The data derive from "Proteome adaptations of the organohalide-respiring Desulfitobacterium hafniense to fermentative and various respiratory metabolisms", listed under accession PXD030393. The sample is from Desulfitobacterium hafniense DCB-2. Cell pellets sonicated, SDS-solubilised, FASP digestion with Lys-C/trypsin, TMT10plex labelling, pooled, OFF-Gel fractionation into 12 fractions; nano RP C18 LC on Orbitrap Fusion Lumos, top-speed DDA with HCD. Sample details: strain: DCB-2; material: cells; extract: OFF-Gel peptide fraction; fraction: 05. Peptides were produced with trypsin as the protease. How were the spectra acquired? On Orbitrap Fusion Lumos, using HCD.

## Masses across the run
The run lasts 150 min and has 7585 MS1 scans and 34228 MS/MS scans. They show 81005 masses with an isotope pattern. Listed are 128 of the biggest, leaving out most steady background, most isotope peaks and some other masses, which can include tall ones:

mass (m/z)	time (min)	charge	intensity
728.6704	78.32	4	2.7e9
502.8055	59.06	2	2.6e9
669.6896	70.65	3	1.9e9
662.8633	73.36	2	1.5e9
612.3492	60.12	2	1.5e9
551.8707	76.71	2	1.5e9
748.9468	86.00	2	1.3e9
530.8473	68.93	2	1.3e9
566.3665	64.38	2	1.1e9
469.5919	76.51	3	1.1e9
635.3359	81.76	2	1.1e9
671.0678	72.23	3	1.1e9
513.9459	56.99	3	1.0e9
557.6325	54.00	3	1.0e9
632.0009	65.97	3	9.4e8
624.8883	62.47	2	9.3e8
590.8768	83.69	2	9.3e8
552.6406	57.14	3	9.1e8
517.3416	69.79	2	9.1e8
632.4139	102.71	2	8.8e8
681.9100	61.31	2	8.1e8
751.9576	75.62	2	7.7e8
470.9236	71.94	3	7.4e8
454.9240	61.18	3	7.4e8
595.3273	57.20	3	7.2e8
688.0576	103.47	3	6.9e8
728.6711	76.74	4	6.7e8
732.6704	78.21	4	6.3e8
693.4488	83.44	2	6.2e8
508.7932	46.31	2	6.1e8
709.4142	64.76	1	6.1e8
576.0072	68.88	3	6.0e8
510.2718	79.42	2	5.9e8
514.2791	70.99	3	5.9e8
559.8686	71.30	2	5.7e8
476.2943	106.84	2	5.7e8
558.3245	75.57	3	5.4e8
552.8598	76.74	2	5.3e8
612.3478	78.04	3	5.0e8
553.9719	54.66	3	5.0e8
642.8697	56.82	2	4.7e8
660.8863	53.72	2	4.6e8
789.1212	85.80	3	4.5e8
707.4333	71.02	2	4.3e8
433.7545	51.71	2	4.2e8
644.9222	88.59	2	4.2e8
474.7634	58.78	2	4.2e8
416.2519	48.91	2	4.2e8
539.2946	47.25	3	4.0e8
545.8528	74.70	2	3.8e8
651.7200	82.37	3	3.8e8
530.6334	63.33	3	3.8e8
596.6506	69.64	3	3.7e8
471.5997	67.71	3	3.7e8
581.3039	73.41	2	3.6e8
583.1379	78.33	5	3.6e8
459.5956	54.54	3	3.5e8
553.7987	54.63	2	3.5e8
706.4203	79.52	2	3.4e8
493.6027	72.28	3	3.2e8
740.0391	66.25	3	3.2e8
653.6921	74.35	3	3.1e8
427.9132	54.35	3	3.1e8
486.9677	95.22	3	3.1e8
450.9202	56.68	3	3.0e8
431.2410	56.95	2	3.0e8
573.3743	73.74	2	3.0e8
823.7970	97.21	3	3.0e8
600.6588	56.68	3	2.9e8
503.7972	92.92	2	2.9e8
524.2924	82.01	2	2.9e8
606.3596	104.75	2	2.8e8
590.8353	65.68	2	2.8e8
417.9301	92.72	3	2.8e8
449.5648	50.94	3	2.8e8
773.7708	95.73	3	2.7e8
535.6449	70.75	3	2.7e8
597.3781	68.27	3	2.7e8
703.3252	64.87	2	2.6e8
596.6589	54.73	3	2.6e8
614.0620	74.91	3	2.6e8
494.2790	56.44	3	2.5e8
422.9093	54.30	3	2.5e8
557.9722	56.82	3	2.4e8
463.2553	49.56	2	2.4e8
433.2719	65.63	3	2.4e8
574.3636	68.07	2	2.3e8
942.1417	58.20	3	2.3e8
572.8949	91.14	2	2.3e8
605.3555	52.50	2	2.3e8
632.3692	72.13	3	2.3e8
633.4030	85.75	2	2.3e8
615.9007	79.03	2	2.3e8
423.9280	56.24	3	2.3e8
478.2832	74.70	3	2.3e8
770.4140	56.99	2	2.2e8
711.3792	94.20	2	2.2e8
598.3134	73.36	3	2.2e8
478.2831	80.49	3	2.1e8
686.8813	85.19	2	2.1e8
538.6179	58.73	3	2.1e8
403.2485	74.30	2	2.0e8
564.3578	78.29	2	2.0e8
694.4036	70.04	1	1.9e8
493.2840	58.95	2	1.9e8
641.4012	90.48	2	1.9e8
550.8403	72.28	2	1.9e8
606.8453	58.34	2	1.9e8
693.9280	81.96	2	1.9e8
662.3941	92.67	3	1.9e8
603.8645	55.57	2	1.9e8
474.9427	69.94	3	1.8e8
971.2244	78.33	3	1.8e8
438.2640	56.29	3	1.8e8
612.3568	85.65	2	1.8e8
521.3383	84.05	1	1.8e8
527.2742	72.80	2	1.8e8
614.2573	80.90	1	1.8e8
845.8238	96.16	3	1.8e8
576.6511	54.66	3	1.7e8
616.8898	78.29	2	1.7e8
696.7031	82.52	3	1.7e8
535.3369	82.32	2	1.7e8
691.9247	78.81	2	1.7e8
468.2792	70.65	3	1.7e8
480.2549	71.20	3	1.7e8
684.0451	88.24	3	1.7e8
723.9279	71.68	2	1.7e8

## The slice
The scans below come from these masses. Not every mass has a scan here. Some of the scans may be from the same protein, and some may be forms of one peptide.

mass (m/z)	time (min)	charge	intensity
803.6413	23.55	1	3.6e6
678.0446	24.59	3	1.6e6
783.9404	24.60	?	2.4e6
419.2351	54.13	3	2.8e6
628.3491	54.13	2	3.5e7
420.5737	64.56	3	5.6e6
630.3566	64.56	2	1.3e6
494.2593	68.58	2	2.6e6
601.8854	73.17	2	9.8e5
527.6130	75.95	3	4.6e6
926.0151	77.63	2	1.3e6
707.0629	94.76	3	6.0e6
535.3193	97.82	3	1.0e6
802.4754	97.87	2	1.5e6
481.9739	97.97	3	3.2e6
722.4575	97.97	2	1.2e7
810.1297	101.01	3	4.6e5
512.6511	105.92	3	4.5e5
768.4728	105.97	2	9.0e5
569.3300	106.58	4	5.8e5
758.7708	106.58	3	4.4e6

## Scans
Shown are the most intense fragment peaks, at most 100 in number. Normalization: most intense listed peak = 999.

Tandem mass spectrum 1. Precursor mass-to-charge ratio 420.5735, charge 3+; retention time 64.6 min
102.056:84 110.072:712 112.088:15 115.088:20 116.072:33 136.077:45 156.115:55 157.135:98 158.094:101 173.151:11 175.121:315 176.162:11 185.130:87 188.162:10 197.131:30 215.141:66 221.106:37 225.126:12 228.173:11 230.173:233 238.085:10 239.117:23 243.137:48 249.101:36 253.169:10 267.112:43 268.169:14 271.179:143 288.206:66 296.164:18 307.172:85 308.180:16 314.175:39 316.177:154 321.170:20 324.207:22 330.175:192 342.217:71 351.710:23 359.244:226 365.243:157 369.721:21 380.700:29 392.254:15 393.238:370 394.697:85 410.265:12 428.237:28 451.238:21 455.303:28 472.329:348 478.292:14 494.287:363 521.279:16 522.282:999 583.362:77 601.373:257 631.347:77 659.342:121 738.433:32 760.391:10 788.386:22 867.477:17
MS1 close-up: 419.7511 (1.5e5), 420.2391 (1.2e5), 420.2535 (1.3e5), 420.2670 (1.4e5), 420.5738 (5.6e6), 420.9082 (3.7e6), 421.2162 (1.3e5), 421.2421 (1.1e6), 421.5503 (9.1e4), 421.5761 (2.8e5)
What it could be:
#1 [TMT6plex]-YEHELALR 0.99
Source protein: Keratin, type I cytoskeletal 16 (KRT16, P08779, Homo sapiens) (or a close relative), a common contaminant
Ions assigned: E immonium = 102.056, H immonium = 110.072, R-NH3 immonium = 112.088, Y immonium = 136.077, LA-CO internal = 157.135, y1-NH3+ = 158.094, y1+ = 175.121, LA internal = 185.130, EL-CO internal = 215.141, EL-H2O internal = 225.126, cleaved tag = 230.173, EH-CO internal = 239.117, EL internal = 243.137, EH-H2O internal = 249.101, EH internal = 267.112, y2-NH3+ = 271.179, y2+ = 288.206, ELA-H2O internal = 296.164, ELA internal = 314.175, b3-H2O++ = 321.170, b3++ = 330.175, y3-NH3+ = 342.217, y3+ = 359.244, a1+ = 365.243, y6++ = 369.721, b1+ = 393.238, b4++ = 394.697, b5++ = 451.238, y4-NH3+ = 455.303, y4+ = 472.329, a2+ = 494.287, b2+ = 522.282, y5-H2O+ = 583.362, y5+ = 601.373, a3+ = 631.347, b3+ = 659.342, y6+ = 738.433, a4+ = 760.391, b4+ = 788.386, y7+ = 867.477

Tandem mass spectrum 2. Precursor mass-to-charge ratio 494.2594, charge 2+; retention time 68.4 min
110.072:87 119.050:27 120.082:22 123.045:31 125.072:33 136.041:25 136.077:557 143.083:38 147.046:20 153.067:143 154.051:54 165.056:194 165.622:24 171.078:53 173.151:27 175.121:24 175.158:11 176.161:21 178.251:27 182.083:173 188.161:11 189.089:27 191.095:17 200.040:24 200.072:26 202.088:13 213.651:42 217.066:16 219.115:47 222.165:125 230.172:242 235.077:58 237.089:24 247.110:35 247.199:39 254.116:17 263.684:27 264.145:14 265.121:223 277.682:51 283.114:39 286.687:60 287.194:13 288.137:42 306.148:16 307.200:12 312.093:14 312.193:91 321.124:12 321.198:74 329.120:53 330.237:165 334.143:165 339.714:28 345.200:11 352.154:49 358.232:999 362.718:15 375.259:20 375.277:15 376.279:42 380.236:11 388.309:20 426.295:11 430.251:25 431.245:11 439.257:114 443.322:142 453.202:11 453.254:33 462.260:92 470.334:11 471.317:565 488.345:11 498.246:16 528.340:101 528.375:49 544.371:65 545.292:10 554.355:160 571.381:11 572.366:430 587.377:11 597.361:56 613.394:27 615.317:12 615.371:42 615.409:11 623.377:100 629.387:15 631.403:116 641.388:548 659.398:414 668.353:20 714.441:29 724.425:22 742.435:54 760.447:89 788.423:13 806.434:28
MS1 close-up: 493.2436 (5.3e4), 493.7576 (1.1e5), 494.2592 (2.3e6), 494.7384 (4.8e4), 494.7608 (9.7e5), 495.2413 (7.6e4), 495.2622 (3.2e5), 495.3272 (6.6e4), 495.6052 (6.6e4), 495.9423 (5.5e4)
What it could be:
#1 [TMT6plex]-GATLSM[Oxidation]Y 0.80
#2 [TMT6plex]-GALTSM[Oxidation]Y 0.20
Source protein: Methyl-accepting chemotaxis sensory transducer (Dhaf_0624, B8FV44), if the peptide is right
Ions assigned for the first candidate: Y immonium = 136.077, y1+ = 182.083, SM[Oxidation]-H2O internal = 217.066, cleaved tag = 230.172, SM[Oxidation] internal = 235.077, y2-CH4SO+ = 265.121, b1+ = 287.194, y2+ = 329.120, a2+ = 330.237, y3-CH4SO+ = 352.154, b2+ = 358.232, parent-CH4SO++ = 462.260, a4+ = 544.371, b4-H2O+ = 554.355, b4+ = 572.366, a5+ = 631.403, b5-H2O+ = 641.388, b5+ = 659.398, b6-CH4SO+ = 742.435, b6-H2O+ = 788.423, b6+ = 806.434

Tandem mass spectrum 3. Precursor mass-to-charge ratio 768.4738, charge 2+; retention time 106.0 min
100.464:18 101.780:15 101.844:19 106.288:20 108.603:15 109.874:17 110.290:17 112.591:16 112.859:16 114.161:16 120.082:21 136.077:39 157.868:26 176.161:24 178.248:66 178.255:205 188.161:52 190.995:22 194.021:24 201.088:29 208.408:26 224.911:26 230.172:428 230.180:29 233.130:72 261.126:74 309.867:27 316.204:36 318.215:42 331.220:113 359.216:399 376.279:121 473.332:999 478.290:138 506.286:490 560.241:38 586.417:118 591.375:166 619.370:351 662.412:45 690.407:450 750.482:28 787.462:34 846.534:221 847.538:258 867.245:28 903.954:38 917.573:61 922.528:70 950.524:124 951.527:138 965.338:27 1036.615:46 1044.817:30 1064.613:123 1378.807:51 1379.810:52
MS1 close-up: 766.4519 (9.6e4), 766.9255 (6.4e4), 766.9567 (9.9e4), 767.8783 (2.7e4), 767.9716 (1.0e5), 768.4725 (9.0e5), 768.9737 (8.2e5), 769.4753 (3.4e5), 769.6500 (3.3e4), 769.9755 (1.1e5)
What it could be:
#1 [TMT6plex]-EFLAPYLPK[TMT6plex] 0.99
Source protein: Probable glycine dehydrogenase (decarboxylating) subunit 2 (gcvPB, B8FT30)
Ions assigned: F immonium = 120.082, Y immonium = 136.077, cleaved tag = 230.172, PY-CO internal = 233.130, PY internal = 261.126, a1+ = 331.220, b1+ = 359.216, y1+ = 376.279, y2+ = 473.332, a2+ = 478.290, b2+ = 506.286, y3+ = 586.417, a3+ = 591.375, b3+ = 619.370, a4+ = 662.412, b4+ = 690.407, b5+ = 787.462, y5+ = 846.534, y6+ = 917.573, a6+ = 922.528, b6+ = 950.524, b6+ M+1 = 951.527

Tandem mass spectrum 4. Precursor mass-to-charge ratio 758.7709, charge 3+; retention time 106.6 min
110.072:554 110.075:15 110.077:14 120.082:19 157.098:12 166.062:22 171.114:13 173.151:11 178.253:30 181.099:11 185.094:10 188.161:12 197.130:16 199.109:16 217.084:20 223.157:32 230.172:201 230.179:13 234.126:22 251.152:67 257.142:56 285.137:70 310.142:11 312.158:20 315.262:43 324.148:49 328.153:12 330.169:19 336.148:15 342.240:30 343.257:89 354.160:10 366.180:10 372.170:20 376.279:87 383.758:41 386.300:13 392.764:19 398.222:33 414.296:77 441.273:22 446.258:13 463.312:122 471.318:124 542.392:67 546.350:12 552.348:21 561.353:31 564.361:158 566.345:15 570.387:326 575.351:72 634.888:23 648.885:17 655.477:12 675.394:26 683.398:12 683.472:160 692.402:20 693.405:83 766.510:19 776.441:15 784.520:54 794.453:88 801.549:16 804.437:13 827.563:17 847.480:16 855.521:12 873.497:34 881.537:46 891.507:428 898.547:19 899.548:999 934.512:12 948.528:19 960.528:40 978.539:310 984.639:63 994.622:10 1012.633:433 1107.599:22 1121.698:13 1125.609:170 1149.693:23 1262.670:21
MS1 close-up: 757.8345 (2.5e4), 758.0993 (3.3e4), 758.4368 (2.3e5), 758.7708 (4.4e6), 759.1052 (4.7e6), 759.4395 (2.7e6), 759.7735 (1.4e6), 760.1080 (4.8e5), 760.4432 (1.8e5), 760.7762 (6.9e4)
What it could be:
#1 [TMT6plex]-LAGVLTDLHFSPTETSK[TMT6plex] 0.99
Source protein: UDP-N-acetylglucosamine 2-epimerase (non-hydrolyzing) (Dhaf_4822, B8FZ65)
Ions assigned: H immonium = 110.072, F immonium = 120.082, GV internal = 157.098, PT-CO internal = 171.114, PT-H2O internal = 181.099, SP internal = 185.094, PT internal = 199.109, TD internal = 217.084, y2-H2O++ = 223.157, cleaved tag = 230.172, LH internal = 251.152, HF-CO internal = 257.142, HF internal = 285.137, PTE-H2O internal = 310.142, LTD-H2O internal = 312.158, a1+ = 315.262, PTE internal = 328.153, LTD internal = 330.169, b1+ = 343.257, HFS-H2O internal = 354.160, DLH internal = 366.180, HFS internal = 372.170, y1+ = 376.279, a2+ = 386.300, LHF internal = 398.222, b2+ = 414.296, y6++ = 446.258, y2+ = 463.312, b3+ = 471.318, a4+ = 542.392, y3-H2O+ = 546.350, y3+ = 564.361, b9-H2O++ = 566.345, b4+ = 570.387, b9++ = 575.351, b10++ = 648.885, a5+ = 655.477, y4-H2O+ = 675.394, b11-H2O++ = 683.398, b5+ = 683.472, b11++ = 692.402, y4+ = 693.405, b6-H2O+ = 766.510, y5-H2O+ = 776.441, b6+ = 784.520, y5+ = 794.453, y6-H2O+ = 873.497, b7-H2O+ = 881.537, y6+ = 891.507, b7+ = 899.548, y7-H2O+ = 960.528, y7+ = 978.539, a8+ = 984.639, b8-H2O+ = 994.622, b8+ = 1012.633, y8-H2O+ = 1107.599, a9+ = 1121.698, y8+ = 1125.609, b9+ = 1149.693, y9+ = 1262.670

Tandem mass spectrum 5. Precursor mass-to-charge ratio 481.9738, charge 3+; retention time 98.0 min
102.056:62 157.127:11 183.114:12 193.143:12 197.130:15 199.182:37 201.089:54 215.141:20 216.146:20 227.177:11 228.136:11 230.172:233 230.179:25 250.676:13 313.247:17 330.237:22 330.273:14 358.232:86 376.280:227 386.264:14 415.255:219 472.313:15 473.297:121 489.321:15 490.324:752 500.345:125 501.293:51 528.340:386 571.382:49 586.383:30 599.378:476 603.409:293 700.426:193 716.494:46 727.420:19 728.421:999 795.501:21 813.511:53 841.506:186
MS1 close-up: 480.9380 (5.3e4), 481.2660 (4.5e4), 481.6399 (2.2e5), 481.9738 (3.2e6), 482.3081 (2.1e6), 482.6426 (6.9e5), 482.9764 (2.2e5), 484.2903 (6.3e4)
What it could be:
#1 [TMT6plex]-QGLAELLNK[TMT6plex] 0.99
Source protein: Transcriptional regulator, MarR family (Dhaf_0324, B8G0X2)
Ions assigned: E immonium = 102.056, LL-CO internal = 199.182, AE internal = 201.089, LL internal = 227.177, LN internal = 228.136, cleaved tag = 230.172, a1+ = 330.237, b1+ = 358.232, y1+ = 376.280, b2+ = 415.255, y2-H2O+ = 472.313, y2-NH3+ = 473.297, y2+ = 490.324, a3+ = 500.345, b3+ = 528.340, a4+ = 571.382, y3-NH3+ = 586.383, b4+ = 599.378, y3+ = 603.409, a5+ = 700.426, y4+ = 716.494, b5+ = 728.421, a6+ = 813.511, b6+ = 841.506

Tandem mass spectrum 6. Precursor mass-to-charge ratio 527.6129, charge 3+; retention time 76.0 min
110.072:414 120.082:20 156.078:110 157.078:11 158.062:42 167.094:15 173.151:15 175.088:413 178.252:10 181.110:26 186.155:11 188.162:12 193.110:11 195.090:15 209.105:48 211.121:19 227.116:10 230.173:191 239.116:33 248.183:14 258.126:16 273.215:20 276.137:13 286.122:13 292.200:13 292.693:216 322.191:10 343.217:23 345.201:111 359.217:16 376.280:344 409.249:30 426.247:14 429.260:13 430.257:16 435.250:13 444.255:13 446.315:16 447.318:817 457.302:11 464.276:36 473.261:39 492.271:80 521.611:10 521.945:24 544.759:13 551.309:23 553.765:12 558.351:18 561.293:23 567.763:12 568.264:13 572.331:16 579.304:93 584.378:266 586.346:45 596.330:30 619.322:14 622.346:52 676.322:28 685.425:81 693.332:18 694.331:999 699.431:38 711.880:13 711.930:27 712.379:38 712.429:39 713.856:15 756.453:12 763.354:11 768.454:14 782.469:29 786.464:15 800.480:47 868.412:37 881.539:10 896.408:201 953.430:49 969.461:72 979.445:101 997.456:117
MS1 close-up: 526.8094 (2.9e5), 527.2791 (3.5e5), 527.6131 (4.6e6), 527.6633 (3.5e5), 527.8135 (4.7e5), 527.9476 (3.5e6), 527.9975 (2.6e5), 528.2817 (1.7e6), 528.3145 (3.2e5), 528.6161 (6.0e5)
What it could be:
#1 [TMT6plex]-DFSDW[Oxidation]THAK[TMT6plex] 0.90
Source protein: nitrite reductase (cytochrome; ammonia-forming) (Dhaf_4234, B8FUH1)
Ions assigned: H immonium = 110.072, F immonium = 120.082, HA-CO internal = 181.110, HA internal = 209.105, TH-CO internal = 211.121, cleaved tag = 230.173, TH internal = 239.116, y3++ = 292.693, y4++ = 343.217, b1+ = 345.201, y1+ = 376.280, y5-H2O++ = 435.250, y5++ = 444.255, y2+ = 447.318, a2+ = 464.276, b2+ = 492.271, parent-H2O+++ = 521.611, a3+ = 551.309, b3-H2O+ = 561.293, b7++ = 567.763, b7++ M+1 = 568.264, b3+ = 579.304, y3+ = 584.378, b4-H2O+ = 676.322, y4+ = 685.425, b4+ = 694.331, a5+ = 868.412, b5+ = 896.408, a6+ = 969.461, b6-H2O+ = 979.445, b6+ = 997.456

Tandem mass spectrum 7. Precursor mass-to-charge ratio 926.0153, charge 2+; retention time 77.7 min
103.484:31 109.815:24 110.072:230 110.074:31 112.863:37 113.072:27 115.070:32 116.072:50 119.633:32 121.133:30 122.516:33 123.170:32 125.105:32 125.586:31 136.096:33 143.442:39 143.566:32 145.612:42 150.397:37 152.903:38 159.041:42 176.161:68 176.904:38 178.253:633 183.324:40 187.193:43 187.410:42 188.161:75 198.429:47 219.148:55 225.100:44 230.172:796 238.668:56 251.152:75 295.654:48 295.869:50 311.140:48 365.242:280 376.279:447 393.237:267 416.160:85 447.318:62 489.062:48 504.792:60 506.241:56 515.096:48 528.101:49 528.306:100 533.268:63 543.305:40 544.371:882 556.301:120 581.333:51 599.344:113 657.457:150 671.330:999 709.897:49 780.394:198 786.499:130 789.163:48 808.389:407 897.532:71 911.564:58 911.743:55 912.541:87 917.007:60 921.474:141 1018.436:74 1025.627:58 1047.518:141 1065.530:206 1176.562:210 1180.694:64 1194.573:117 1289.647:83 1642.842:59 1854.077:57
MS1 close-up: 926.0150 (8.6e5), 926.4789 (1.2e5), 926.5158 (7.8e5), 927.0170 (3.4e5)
What it could be: unidentified

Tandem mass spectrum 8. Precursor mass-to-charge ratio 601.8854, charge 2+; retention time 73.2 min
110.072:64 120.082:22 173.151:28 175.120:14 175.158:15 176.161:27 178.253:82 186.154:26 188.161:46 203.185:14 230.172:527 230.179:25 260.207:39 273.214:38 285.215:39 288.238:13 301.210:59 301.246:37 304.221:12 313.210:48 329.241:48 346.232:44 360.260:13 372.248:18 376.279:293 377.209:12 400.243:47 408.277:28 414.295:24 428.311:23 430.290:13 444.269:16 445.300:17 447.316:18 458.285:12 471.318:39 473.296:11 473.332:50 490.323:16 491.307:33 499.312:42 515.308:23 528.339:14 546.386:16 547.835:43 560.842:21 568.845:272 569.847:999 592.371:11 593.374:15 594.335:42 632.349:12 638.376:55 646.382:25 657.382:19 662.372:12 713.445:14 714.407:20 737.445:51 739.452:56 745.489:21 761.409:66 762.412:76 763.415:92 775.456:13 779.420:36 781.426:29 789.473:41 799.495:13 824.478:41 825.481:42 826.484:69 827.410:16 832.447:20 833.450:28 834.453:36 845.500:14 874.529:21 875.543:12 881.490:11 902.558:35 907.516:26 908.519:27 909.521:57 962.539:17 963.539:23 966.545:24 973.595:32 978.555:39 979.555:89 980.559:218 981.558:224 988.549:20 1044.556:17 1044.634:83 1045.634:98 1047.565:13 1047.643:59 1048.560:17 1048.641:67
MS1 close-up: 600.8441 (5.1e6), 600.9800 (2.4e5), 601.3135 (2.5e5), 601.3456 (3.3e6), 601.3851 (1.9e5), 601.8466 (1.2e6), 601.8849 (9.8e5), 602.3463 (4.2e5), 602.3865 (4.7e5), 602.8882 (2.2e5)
What it could be:
#1 [TMT6plex]-ALGGEGLK[TMT6plex] 0.85
Source protein: Probable glycine dehydrogenase (decarboxylating) subunit 2 (gcvPB, B8FT30)
Ions assigned: cleaved tag = 230.172, a1+ = 273.214, b1+ = 301.210, y1+ = 376.279, b2+ = 414.295, b3+ = 471.318, b4+ = 528.339, y3+ = 546.386, parent-NH3++ = 593.374, b5+ = 657.382, b6+ = 714.407, y6+ = 789.473, y7+ = 902.558

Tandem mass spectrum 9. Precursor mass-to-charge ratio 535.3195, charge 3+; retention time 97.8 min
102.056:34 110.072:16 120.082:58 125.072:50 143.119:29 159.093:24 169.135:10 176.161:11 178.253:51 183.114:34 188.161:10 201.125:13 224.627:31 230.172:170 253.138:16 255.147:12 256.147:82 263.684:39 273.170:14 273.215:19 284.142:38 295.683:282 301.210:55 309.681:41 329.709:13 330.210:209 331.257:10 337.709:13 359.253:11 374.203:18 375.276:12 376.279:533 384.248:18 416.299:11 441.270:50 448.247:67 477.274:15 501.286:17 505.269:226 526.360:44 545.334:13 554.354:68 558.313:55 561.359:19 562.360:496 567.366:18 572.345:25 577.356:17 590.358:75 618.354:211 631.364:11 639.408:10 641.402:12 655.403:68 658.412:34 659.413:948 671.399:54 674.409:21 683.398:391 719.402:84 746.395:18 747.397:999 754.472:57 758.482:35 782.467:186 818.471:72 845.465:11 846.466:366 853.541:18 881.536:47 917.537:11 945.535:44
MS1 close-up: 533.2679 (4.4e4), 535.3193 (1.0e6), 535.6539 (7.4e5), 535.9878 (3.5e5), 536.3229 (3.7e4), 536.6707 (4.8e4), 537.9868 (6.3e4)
What it could be:
#1 [TMT6plex]-AM[Oxidation]GIEVVPWK[TMT6plex] 0.99
Source protein: Thioredoxin-disulfide reductase (Dhaf_2475, B8FU89)
Ions assigned: E immonium = 102.056, W immonium = 159.093, cleaved tag = 230.172, PW-CO internal = 256.147, y2-NH3++ = 273.170, a1+ = 273.215, PW internal = 284.142, b1+ = 301.210, y3++ = 330.210, y1-NH3+ = 359.253, y1+ = 376.279, b2-CH4SO+ = 384.248, b3-CH4SO+ = 441.270, b2+ = 448.247, a3+ = 477.274, b3+ = 505.269, y2-NH3+ = 545.334, b4-CH4SO+ = 554.354, y2+ = 562.360, a4+ = 590.358, b4+ = 618.354, y3-H2O+ = 641.402, y3+ = 659.413, b5-CH4SO+ = 683.398, a5+ = 719.402, b5+ = 747.397, y4+ = 758.482, b6-CH4SO+ = 782.467, a6+ = 818.471, b6+ = 846.466, b7-CH4SO+ = 881.536, a7+ = 917.537, b7+ = 945.535

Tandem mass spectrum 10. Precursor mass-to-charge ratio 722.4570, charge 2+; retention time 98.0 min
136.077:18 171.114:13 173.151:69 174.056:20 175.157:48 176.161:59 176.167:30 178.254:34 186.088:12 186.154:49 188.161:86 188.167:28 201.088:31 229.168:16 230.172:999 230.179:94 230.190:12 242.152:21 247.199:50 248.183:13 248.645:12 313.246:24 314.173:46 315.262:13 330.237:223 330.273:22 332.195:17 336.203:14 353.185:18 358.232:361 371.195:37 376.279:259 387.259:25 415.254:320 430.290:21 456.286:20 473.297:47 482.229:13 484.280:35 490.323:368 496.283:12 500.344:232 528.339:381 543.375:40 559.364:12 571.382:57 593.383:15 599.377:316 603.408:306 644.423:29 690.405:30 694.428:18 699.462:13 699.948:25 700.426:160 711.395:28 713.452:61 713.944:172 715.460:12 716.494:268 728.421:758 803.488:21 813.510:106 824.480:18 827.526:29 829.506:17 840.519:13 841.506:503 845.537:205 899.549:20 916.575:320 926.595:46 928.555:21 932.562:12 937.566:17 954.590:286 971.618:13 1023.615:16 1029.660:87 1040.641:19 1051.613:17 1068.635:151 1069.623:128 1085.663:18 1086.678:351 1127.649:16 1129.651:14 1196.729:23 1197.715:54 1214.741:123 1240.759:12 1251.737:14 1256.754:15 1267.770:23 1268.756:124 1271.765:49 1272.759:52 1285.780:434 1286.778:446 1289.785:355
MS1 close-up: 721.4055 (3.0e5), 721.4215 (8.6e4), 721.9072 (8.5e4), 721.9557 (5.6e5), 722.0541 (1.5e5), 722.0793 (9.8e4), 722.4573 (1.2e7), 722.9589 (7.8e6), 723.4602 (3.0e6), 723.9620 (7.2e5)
Same neutral mass as scan 5, at another charge and at about the same time. Recurring here: scan 5's b3+, b4+, b5+, b6+, y1+, y2+, y3+ and y4+.
What it could be:
#1 [TMT6plex]-QGLAELLNK[TMT6plex] 0.99
Source protein: Transcriptional regulator, MarR family (Dhaf_0324, B8G0X2)
Ions assigned: GL internal = 171.114, AE internal = 201.088, cleaved tag = 230.172, GLA internal = 242.152, LAE internal = 314.173, a1+ = 330.237, b1+ = 358.232, GLAE internal = 371.195, y1+ = 376.279, a2+ = 387.259, b2+ = 415.254, y2-NH3+ = 473.297, y2+ = 490.323, a3+ = 500.344, b3+ = 528.339, a4+ = 571.382, b4+ = 599.377, y3+ = 603.408, y4-NH3+ = 699.462, a5+ = 700.426, b5-NH3+ = 711.395, parent-H2O++ = 713.452, parent-NH3++ = 713.944, y4+ = 716.494, b5+ = 728.421, a6+ = 813.510, b6-NH3+ = 824.480, y5-H2O+ = 827.526, b6+ = 841.506, y5+ = 845.537, y6-NH3+ = 899.549, y6+ = 916.575, a7+ = 926.595, b7-NH3+ = 937.566, b7+ = 954.590, y7+ = 1029.660, a8+ = 1040.641, b8-NH3+ = 1051.613, b8+ = 1068.635, y8+ = 1086.678

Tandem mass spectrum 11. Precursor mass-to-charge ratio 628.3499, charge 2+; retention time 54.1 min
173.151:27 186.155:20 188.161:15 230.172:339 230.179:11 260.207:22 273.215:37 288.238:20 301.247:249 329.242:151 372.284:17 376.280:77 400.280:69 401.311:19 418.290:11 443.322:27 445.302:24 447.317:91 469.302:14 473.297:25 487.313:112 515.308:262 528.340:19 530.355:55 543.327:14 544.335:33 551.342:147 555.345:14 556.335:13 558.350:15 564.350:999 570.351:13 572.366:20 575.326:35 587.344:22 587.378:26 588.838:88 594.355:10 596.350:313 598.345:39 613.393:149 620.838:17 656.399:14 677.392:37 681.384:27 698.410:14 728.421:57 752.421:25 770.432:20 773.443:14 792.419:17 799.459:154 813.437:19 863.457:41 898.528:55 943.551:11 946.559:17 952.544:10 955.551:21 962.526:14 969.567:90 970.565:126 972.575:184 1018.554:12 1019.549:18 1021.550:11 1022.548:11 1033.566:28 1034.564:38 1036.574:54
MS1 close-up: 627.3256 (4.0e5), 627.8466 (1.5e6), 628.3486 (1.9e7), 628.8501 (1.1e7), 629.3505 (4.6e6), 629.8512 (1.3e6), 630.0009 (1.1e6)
What it could be:
#1 [TMT6plex]-VADM[Oxidation]M[Oxidation]AK[TMT6plex] 0.99
Source protein: nitrite reductase (cytochrome; ammonia-forming) (Dhaf_4234, B8FUH1)
Ions assigned: cleaved tag = 230.172, a1+ = 301.247, b1+ = 329.242, a2+ = 372.284, y1+ = 376.280, b2+ = 400.280, y2+ = 447.317, a3+ = 487.313, b3+ = 515.308, y3-CH4SO+ = 530.355, y3+ = 594.355, parent-CH4SO++ = 596.350, b4-CH4SO+ = 598.345, y4-CH4SO+ = 677.392, y5-CH4SO+ = 792.419, y6-CH4SO+ = 863.457

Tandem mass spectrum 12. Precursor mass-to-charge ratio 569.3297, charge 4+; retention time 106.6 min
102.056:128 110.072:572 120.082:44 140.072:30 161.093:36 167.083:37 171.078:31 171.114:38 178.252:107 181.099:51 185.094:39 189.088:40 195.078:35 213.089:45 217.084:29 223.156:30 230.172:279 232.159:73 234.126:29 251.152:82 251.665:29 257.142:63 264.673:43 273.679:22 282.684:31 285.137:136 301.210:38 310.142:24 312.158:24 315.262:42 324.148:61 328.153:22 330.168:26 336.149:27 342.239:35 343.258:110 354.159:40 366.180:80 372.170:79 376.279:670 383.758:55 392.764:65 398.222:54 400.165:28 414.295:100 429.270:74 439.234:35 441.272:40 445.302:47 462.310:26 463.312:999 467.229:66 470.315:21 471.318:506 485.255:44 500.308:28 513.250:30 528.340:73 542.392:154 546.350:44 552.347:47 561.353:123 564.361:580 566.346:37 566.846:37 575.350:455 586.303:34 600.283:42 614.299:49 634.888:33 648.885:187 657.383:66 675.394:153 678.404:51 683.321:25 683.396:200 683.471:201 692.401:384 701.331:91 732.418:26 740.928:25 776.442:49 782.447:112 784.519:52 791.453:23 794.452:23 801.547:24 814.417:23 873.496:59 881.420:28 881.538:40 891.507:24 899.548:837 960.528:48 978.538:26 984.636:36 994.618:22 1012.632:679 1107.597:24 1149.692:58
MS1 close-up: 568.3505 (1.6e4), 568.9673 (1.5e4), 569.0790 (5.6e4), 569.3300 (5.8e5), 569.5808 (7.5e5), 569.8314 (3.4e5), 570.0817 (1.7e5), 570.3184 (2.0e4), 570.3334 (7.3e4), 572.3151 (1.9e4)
The same neutral mass as scan 4, at another charge and at about the same time. The peaks in common include scan 4's b10++, b11++, y1+, y2+, y3+, y5+, y6+ and y7+.
What it could be:
#1 [TMT6plex]-LAGVLTDLHFSPTETSK[TMT6plex] 0.99
Source protein: UDP-N-acetylglucosamine 2-epimerase (non-hydrolyzing) (Dhaf_4822, B8FZ65)
Ions assigned: E immonium = 102.056, H immonium = 110.072, F immonium = 120.082, TS-CO internal = 161.093, SP-H2O internal = 167.083, TS-H2O internal = 171.078, SP internal = 185.094, TS internal = 189.088, TD internal = 217.084, y2-H2O++ = 223.156, cleaved tag = 230.172, y2++ = 232.159, LH internal = 251.152, HF-CO internal = 257.142, y3-H2O++ = 273.679, y3++ = 282.684, HF internal = 285.137, PTE-H2O internal = 310.142, LTD-H2O internal = 312.158, a1+ = 315.262, PTE internal = 328.153, LTD internal = 330.168, b1+ = 343.258, HFS-H2O internal = 354.159, DLH internal = 366.180, HFS internal = 372.170, y1+ = 376.279, LHF internal = 398.222, b2+ = 414.295, y2-H2O+ = 445.302, y2+ = 463.312, TDLH internal = 467.229, b3+ = 471.318, LHFS internal = 485.255, DLHF internal = 513.250, y3-H2O+ = 546.350, y3+ = 564.361, b9-H2O++ = 566.346, b9-H2O++ M+1 = 566.846, b9++ = 575.350, b10++ = 648.885, y4-H2O+ = 675.394, b11-H2O++ = 683.396, b5+ = 683.471, b11++ = 692.401, b12++ = 740.928, y5-H2O+ = 776.442, b13-H2O++ = 782.447, b6+ = 784.519, b13++ = 791.453, y5+ = 794.452, y6-H2O+ = 873.496, b7-H2O+ = 881.538, y6+ = 891.507, b7+ = 899.548, y7-H2O+ = 960.528, y7+ = 978.538, a8+ = 984.636, b8-H2O+ = 994.618, b8+ = 1012.632, y8-H2O+ = 1107.597, b9+ = 1149.692

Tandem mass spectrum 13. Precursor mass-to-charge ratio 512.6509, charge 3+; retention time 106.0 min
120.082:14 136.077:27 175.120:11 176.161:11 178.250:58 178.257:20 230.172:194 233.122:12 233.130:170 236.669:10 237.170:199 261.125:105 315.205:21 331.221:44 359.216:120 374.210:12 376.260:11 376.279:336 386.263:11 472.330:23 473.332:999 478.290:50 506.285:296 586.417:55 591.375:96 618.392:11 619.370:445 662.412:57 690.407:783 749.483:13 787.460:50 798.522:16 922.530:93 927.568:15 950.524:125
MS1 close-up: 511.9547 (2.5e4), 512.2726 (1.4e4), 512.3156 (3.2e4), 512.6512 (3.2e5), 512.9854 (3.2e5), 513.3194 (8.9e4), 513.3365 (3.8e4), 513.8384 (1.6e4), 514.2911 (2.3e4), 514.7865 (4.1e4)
The same neutral mass as scan 3, at another charge and at about the same time. The peaks in common include that scan's b2+, b3+, b4+, b5+, b6+, y1+, y2+ and y3+.
What it could be:
#1 [TMT6plex]-EFLAPYLPK[TMT6plex] 0.99
Source protein: Probable glycine dehydrogenase (decarboxylating) subunit 2 (gcvPB, B8FT30)
Ions assigned: F immonium = 120.082, Y immonium = 136.077, cleaved tag = 230.172, PY-CO internal = 233.130, y2++ = 237.170, PY internal = 261.125, a1+ = 331.221, b1+ = 359.216, PYL internal = 374.210, y1+ = 376.279, y2+ = 473.332, a2+ = 478.290, b2+ = 506.285, y3+ = 586.417, a3+ = 591.375, b3+ = 619.370, a4+ = 662.412, b4+ = 690.407, y4+ = 749.483, b5+ = 787.460, a6+ = 922.530, b6+ = 950.524

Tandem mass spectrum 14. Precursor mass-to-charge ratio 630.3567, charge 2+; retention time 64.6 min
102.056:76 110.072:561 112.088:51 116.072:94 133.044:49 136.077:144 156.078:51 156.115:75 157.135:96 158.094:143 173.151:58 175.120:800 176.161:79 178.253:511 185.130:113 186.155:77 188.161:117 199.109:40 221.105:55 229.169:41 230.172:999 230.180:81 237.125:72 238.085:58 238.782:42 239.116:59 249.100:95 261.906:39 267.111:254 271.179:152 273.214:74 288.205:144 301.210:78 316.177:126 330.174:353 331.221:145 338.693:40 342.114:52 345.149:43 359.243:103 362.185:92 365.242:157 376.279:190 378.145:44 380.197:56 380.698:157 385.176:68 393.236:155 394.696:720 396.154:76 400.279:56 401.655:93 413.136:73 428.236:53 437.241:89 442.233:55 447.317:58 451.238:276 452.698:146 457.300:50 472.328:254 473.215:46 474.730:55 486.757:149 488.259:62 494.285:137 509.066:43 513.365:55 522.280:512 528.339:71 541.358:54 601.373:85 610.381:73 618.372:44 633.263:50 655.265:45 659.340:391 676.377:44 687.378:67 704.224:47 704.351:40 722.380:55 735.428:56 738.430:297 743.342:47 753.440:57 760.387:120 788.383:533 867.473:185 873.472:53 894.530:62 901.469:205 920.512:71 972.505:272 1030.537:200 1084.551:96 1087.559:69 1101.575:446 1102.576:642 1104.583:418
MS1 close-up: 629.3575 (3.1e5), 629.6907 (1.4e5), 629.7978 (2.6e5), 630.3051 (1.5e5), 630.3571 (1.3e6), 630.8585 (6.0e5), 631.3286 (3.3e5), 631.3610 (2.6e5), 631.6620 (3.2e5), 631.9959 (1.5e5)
The same neutral mass as scan 1, in a different charge state and at about the same time. Recurring here: that scan's b5++, y1+, y2+, y3+, y4+, y5+, y6+ and y7+.
What it could be:
#1 [TMT6plex]-YEHELALR 0.99
Source protein: Keratin, type I cytoskeletal 16 (KRT16, P08779, Homo sapiens) (or a close relative), a common contaminant
Ions assigned: E immonium = 102.056, H immonium = 110.072, R-NH3 immonium = 112.088, Y immonium = 136.077, LA-CO internal = 157.135, y1-NH3+ = 158.094, y1+ = 175.120, LA internal = 185.130, cleaved tag = 230.172, EH-CO internal = 239.116, EH-H2O internal = 249.100, EH internal = 267.111, y2-NH3+ = 271.179, y2+ = 288.205, y3+ = 359.243, HEL-H2O internal = 362.185, a1+ = 365.242, EHE-H2O internal = 378.145, HEL internal = 380.197, b1+ = 393.236, b4++ = 394.696, EHE internal = 396.154, b5-H2O++ = 442.233, b5++ = 451.238, y4+ = 472.328, b6++ = 486.757, a2+ = 494.285, b2+ = 522.280, y5+ = 601.373, b3+ = 659.340, y6+ = 738.430, a4+ = 760.387, b4+ = 788.383, y7+ = 867.473, a5+ = 873.472, b5+ = 901.469, b6+ = 972.505

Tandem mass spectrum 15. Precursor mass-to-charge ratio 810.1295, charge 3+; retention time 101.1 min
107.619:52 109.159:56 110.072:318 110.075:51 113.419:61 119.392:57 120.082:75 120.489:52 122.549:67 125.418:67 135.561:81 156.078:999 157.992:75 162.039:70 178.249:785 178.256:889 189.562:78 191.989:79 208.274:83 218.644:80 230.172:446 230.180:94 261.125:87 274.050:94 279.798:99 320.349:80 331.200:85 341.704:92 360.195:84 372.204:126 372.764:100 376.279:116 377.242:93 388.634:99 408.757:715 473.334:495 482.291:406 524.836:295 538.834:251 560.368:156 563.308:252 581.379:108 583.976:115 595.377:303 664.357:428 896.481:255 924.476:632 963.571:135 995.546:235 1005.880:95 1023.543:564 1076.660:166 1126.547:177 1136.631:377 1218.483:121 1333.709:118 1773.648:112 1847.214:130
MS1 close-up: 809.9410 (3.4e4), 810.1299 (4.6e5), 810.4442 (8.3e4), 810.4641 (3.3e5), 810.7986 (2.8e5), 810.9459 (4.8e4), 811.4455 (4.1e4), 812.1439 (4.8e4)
What it could be:
#1 [TMT6plex]-NK[TMT6plex]DFILLGSDFC[Carbamidomethyl]SPK[TMT6plex] 0.99
Source protein: Thioredoxin-disulfide reductase (Dhaf_2475, B8FU89)
Ions assigned: F immonium = 120.082, cleaved tag = 230.172, y1+ = 376.279, b3++ = 408.757, y2+ = 473.334, b4++ = 482.291, b5++ = 538.834, y3+ = 560.368, b6++ = 595.377, b4+ = 963.571, b5+ = 1076.660, y8+ = 1126.547

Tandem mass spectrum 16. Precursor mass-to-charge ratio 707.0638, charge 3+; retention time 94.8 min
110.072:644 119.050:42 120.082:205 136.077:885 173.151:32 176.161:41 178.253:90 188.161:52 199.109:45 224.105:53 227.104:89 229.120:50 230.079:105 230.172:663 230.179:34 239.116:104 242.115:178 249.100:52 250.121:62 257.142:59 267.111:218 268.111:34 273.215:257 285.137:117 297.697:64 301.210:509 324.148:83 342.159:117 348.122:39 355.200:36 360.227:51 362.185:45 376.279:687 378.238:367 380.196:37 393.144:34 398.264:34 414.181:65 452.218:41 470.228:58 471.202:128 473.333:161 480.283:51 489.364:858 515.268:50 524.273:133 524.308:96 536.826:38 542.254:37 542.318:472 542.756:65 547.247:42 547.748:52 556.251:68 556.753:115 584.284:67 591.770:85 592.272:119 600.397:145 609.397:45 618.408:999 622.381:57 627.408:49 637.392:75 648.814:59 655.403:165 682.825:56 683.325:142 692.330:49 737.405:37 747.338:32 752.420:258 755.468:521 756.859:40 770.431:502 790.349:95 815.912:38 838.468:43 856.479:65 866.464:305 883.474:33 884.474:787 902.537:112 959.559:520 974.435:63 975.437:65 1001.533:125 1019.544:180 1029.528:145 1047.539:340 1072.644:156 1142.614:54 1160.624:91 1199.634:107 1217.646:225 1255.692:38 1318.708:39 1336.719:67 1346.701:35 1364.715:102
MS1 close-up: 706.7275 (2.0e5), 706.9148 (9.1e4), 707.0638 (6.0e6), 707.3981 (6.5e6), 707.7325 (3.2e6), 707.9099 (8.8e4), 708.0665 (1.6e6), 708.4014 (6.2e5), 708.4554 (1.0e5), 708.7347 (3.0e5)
What it could be:
#1 [TMT6plex]-AP[Oxidation]QIDNYLGFHEIK[TMT6plex] 0.65
Source protein: Thioredoxin-disulfide reductase (Dhaf_2475, B8FU89), if the peptide is right
Ions assigned: H immonium = 110.072, F immonium = 120.082, Y immonium = 136.077, ID internal = 229.120, DN internal = 230.079, cleaved tag = 230.172, HE-CO internal = 239.116, P[Oxidation]Q internal = 242.115, HE-H2O internal = 249.100, FH-CO internal = 257.142, HE internal = 267.111, a1+ = 273.215, FH internal = 285.137, b1+ = 301.210, GFH internal = 342.159, P[Oxidation]QI internal = 355.200, HEI-H2O internal = 362.185, y1+ = 376.279, y4++ = 378.238, HEI internal = 380.196, DNY internal = 393.144, FHE internal = 414.181, P[Oxidation]QID internal = 470.228, GFHE internal = 471.202, y6++ = 480.283, y2+ = 489.364, b3-H2O+ = 524.308, y7++ = 536.826, b3+ = 542.318, y3-H2O+ = 600.397, y3+ = 618.408, a4+ = 627.408, b4-H2O+ = 637.392, b4+ = 655.403, P[Oxidation]QIDNY internal = 747.338, b5-H2O+ = 752.420, y4+ = 755.468, b5+ = 770.431, b12++ = 815.912, a6+ = 856.479, b6-H2O+ = 866.464, b6+ = 884.474, y5+ = 902.537, y6+ = 959.559, a7+ = 1019.544, b7-H2O+ = 1029.528, b7+ = 1047.539, y7+ = 1072.644, b8-H2O+ = 1142.614, b8+ = 1160.624, b9-H2O+ = 1199.634, b9+ = 1217.646, a10+ = 1336.719, b10-H2O+ = 1346.701, b10+ = 1364.715

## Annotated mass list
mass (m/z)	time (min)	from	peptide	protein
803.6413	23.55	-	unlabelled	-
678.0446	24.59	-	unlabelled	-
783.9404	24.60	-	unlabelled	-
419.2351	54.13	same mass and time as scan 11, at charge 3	[TMT6plex]-VADM[Oxidation]M[Oxidation]AK[TMT6plex]	nitrite reductase (cytochrome; ammonia-forming) (B8FUH1)
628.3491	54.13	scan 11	[TMT6plex]-VADM[Oxidation]M[Oxidation]AK[TMT6plex]	nitrite reductase (cytochrome; ammonia-forming) (B8FUH1)
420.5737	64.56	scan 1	[TMT6plex]-YEHELALR	KRT16 of Homo sapiens (or a close relative), a contaminant
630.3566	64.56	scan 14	[TMT6plex]-YEHELALR	KRT16 of Homo sapiens (or a close relative), a contaminant
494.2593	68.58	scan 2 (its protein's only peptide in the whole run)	[TMT6plex]-GATLSM[Oxidation]Y (uncertain)	Methyl-accepting chemotaxis sensory transducer (B8FV44), if the peptide is right (rests on one peptide)
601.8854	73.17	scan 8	[TMT6plex]-ALGGEGLK[TMT6plex]	gcvPB
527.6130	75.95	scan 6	[TMT6plex]-DFSDW[Oxidation]THAK[TMT6plex]	nitrite reductase (cytochrome; ammonia-forming) (B8FUH1)
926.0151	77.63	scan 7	unlabelled	-
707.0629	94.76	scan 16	[TMT6plex]-AP[Oxidation]QIDNYLGFHEIK[TMT6plex] (uncertain)	Thioredoxin-disulfide reductase (B8FU89), if the peptide is right
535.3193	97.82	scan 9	[TMT6plex]-AM[Oxidation]GIEVVPWK[TMT6plex]	Thioredoxin-disulfide reductase (B8FU89)
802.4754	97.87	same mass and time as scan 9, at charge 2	[TMT6plex]-AM[Oxidation]GIEVVPWK[TMT6plex]	Thioredoxin-disulfide reductase (B8FU89)
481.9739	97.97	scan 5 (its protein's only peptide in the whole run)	[TMT6plex]-QGLAELLNK[TMT6plex]	Transcriptional regulator, MarR family (B8G0X2) (rests on one peptide)
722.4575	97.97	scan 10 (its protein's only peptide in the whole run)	[TMT6plex]-QGLAELLNK[TMT6plex]	Transcriptional regulator, MarR family (B8G0X2) (rests on one peptide)
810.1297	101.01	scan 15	[TMT6plex]-NK[TMT6plex]DFILLGSDFC[Carbamidomethyl]SPK[TMT6plex]	Thioredoxin-disulfide reductase (B8FU89)
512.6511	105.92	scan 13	[TMT6plex]-EFLAPYLPK[TMT6plex]	gcvPB
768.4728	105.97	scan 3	[TMT6plex]-EFLAPYLPK[TMT6plex]	gcvPB
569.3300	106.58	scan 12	[TMT6plex]-LAGVLTDLHFSPTETSK[TMT6plex]	UDP-N-acetylglucosamine 2-epimerase (non-hydrolyzing) (B8FZ65)
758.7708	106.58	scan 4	[TMT6plex]-LAGVLTDLHFSPTETSK[TMT6plex]	UDP-N-acetylglucosamine 2-epimerase (non-hydrolyzing) (B8FZ65)

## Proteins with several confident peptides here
- Scans 3, 8 and 13: 2 peptides of Probable glycine dehydrogenase (decarboxylating) subunit 2 (gcvPB, B8FT30). These scans cover residues 292-300 and 343-350 of its 487 residues.
- Scans 6 and 11: 2 peptides of nitrite reductase (cytochrome; ammonia-forming) (Dhaf_4234, B8FUH1). These scans cover residues 229-237 and 318-324 of its 434 residues.
- Scans 9 and 15: 2 peptides of Thioredoxin-disulfide reductase (Dhaf_2475, B8FU89). These scans cover residues 33-47 and 78-87 of its 293 residues. Scan 16 may belong here too.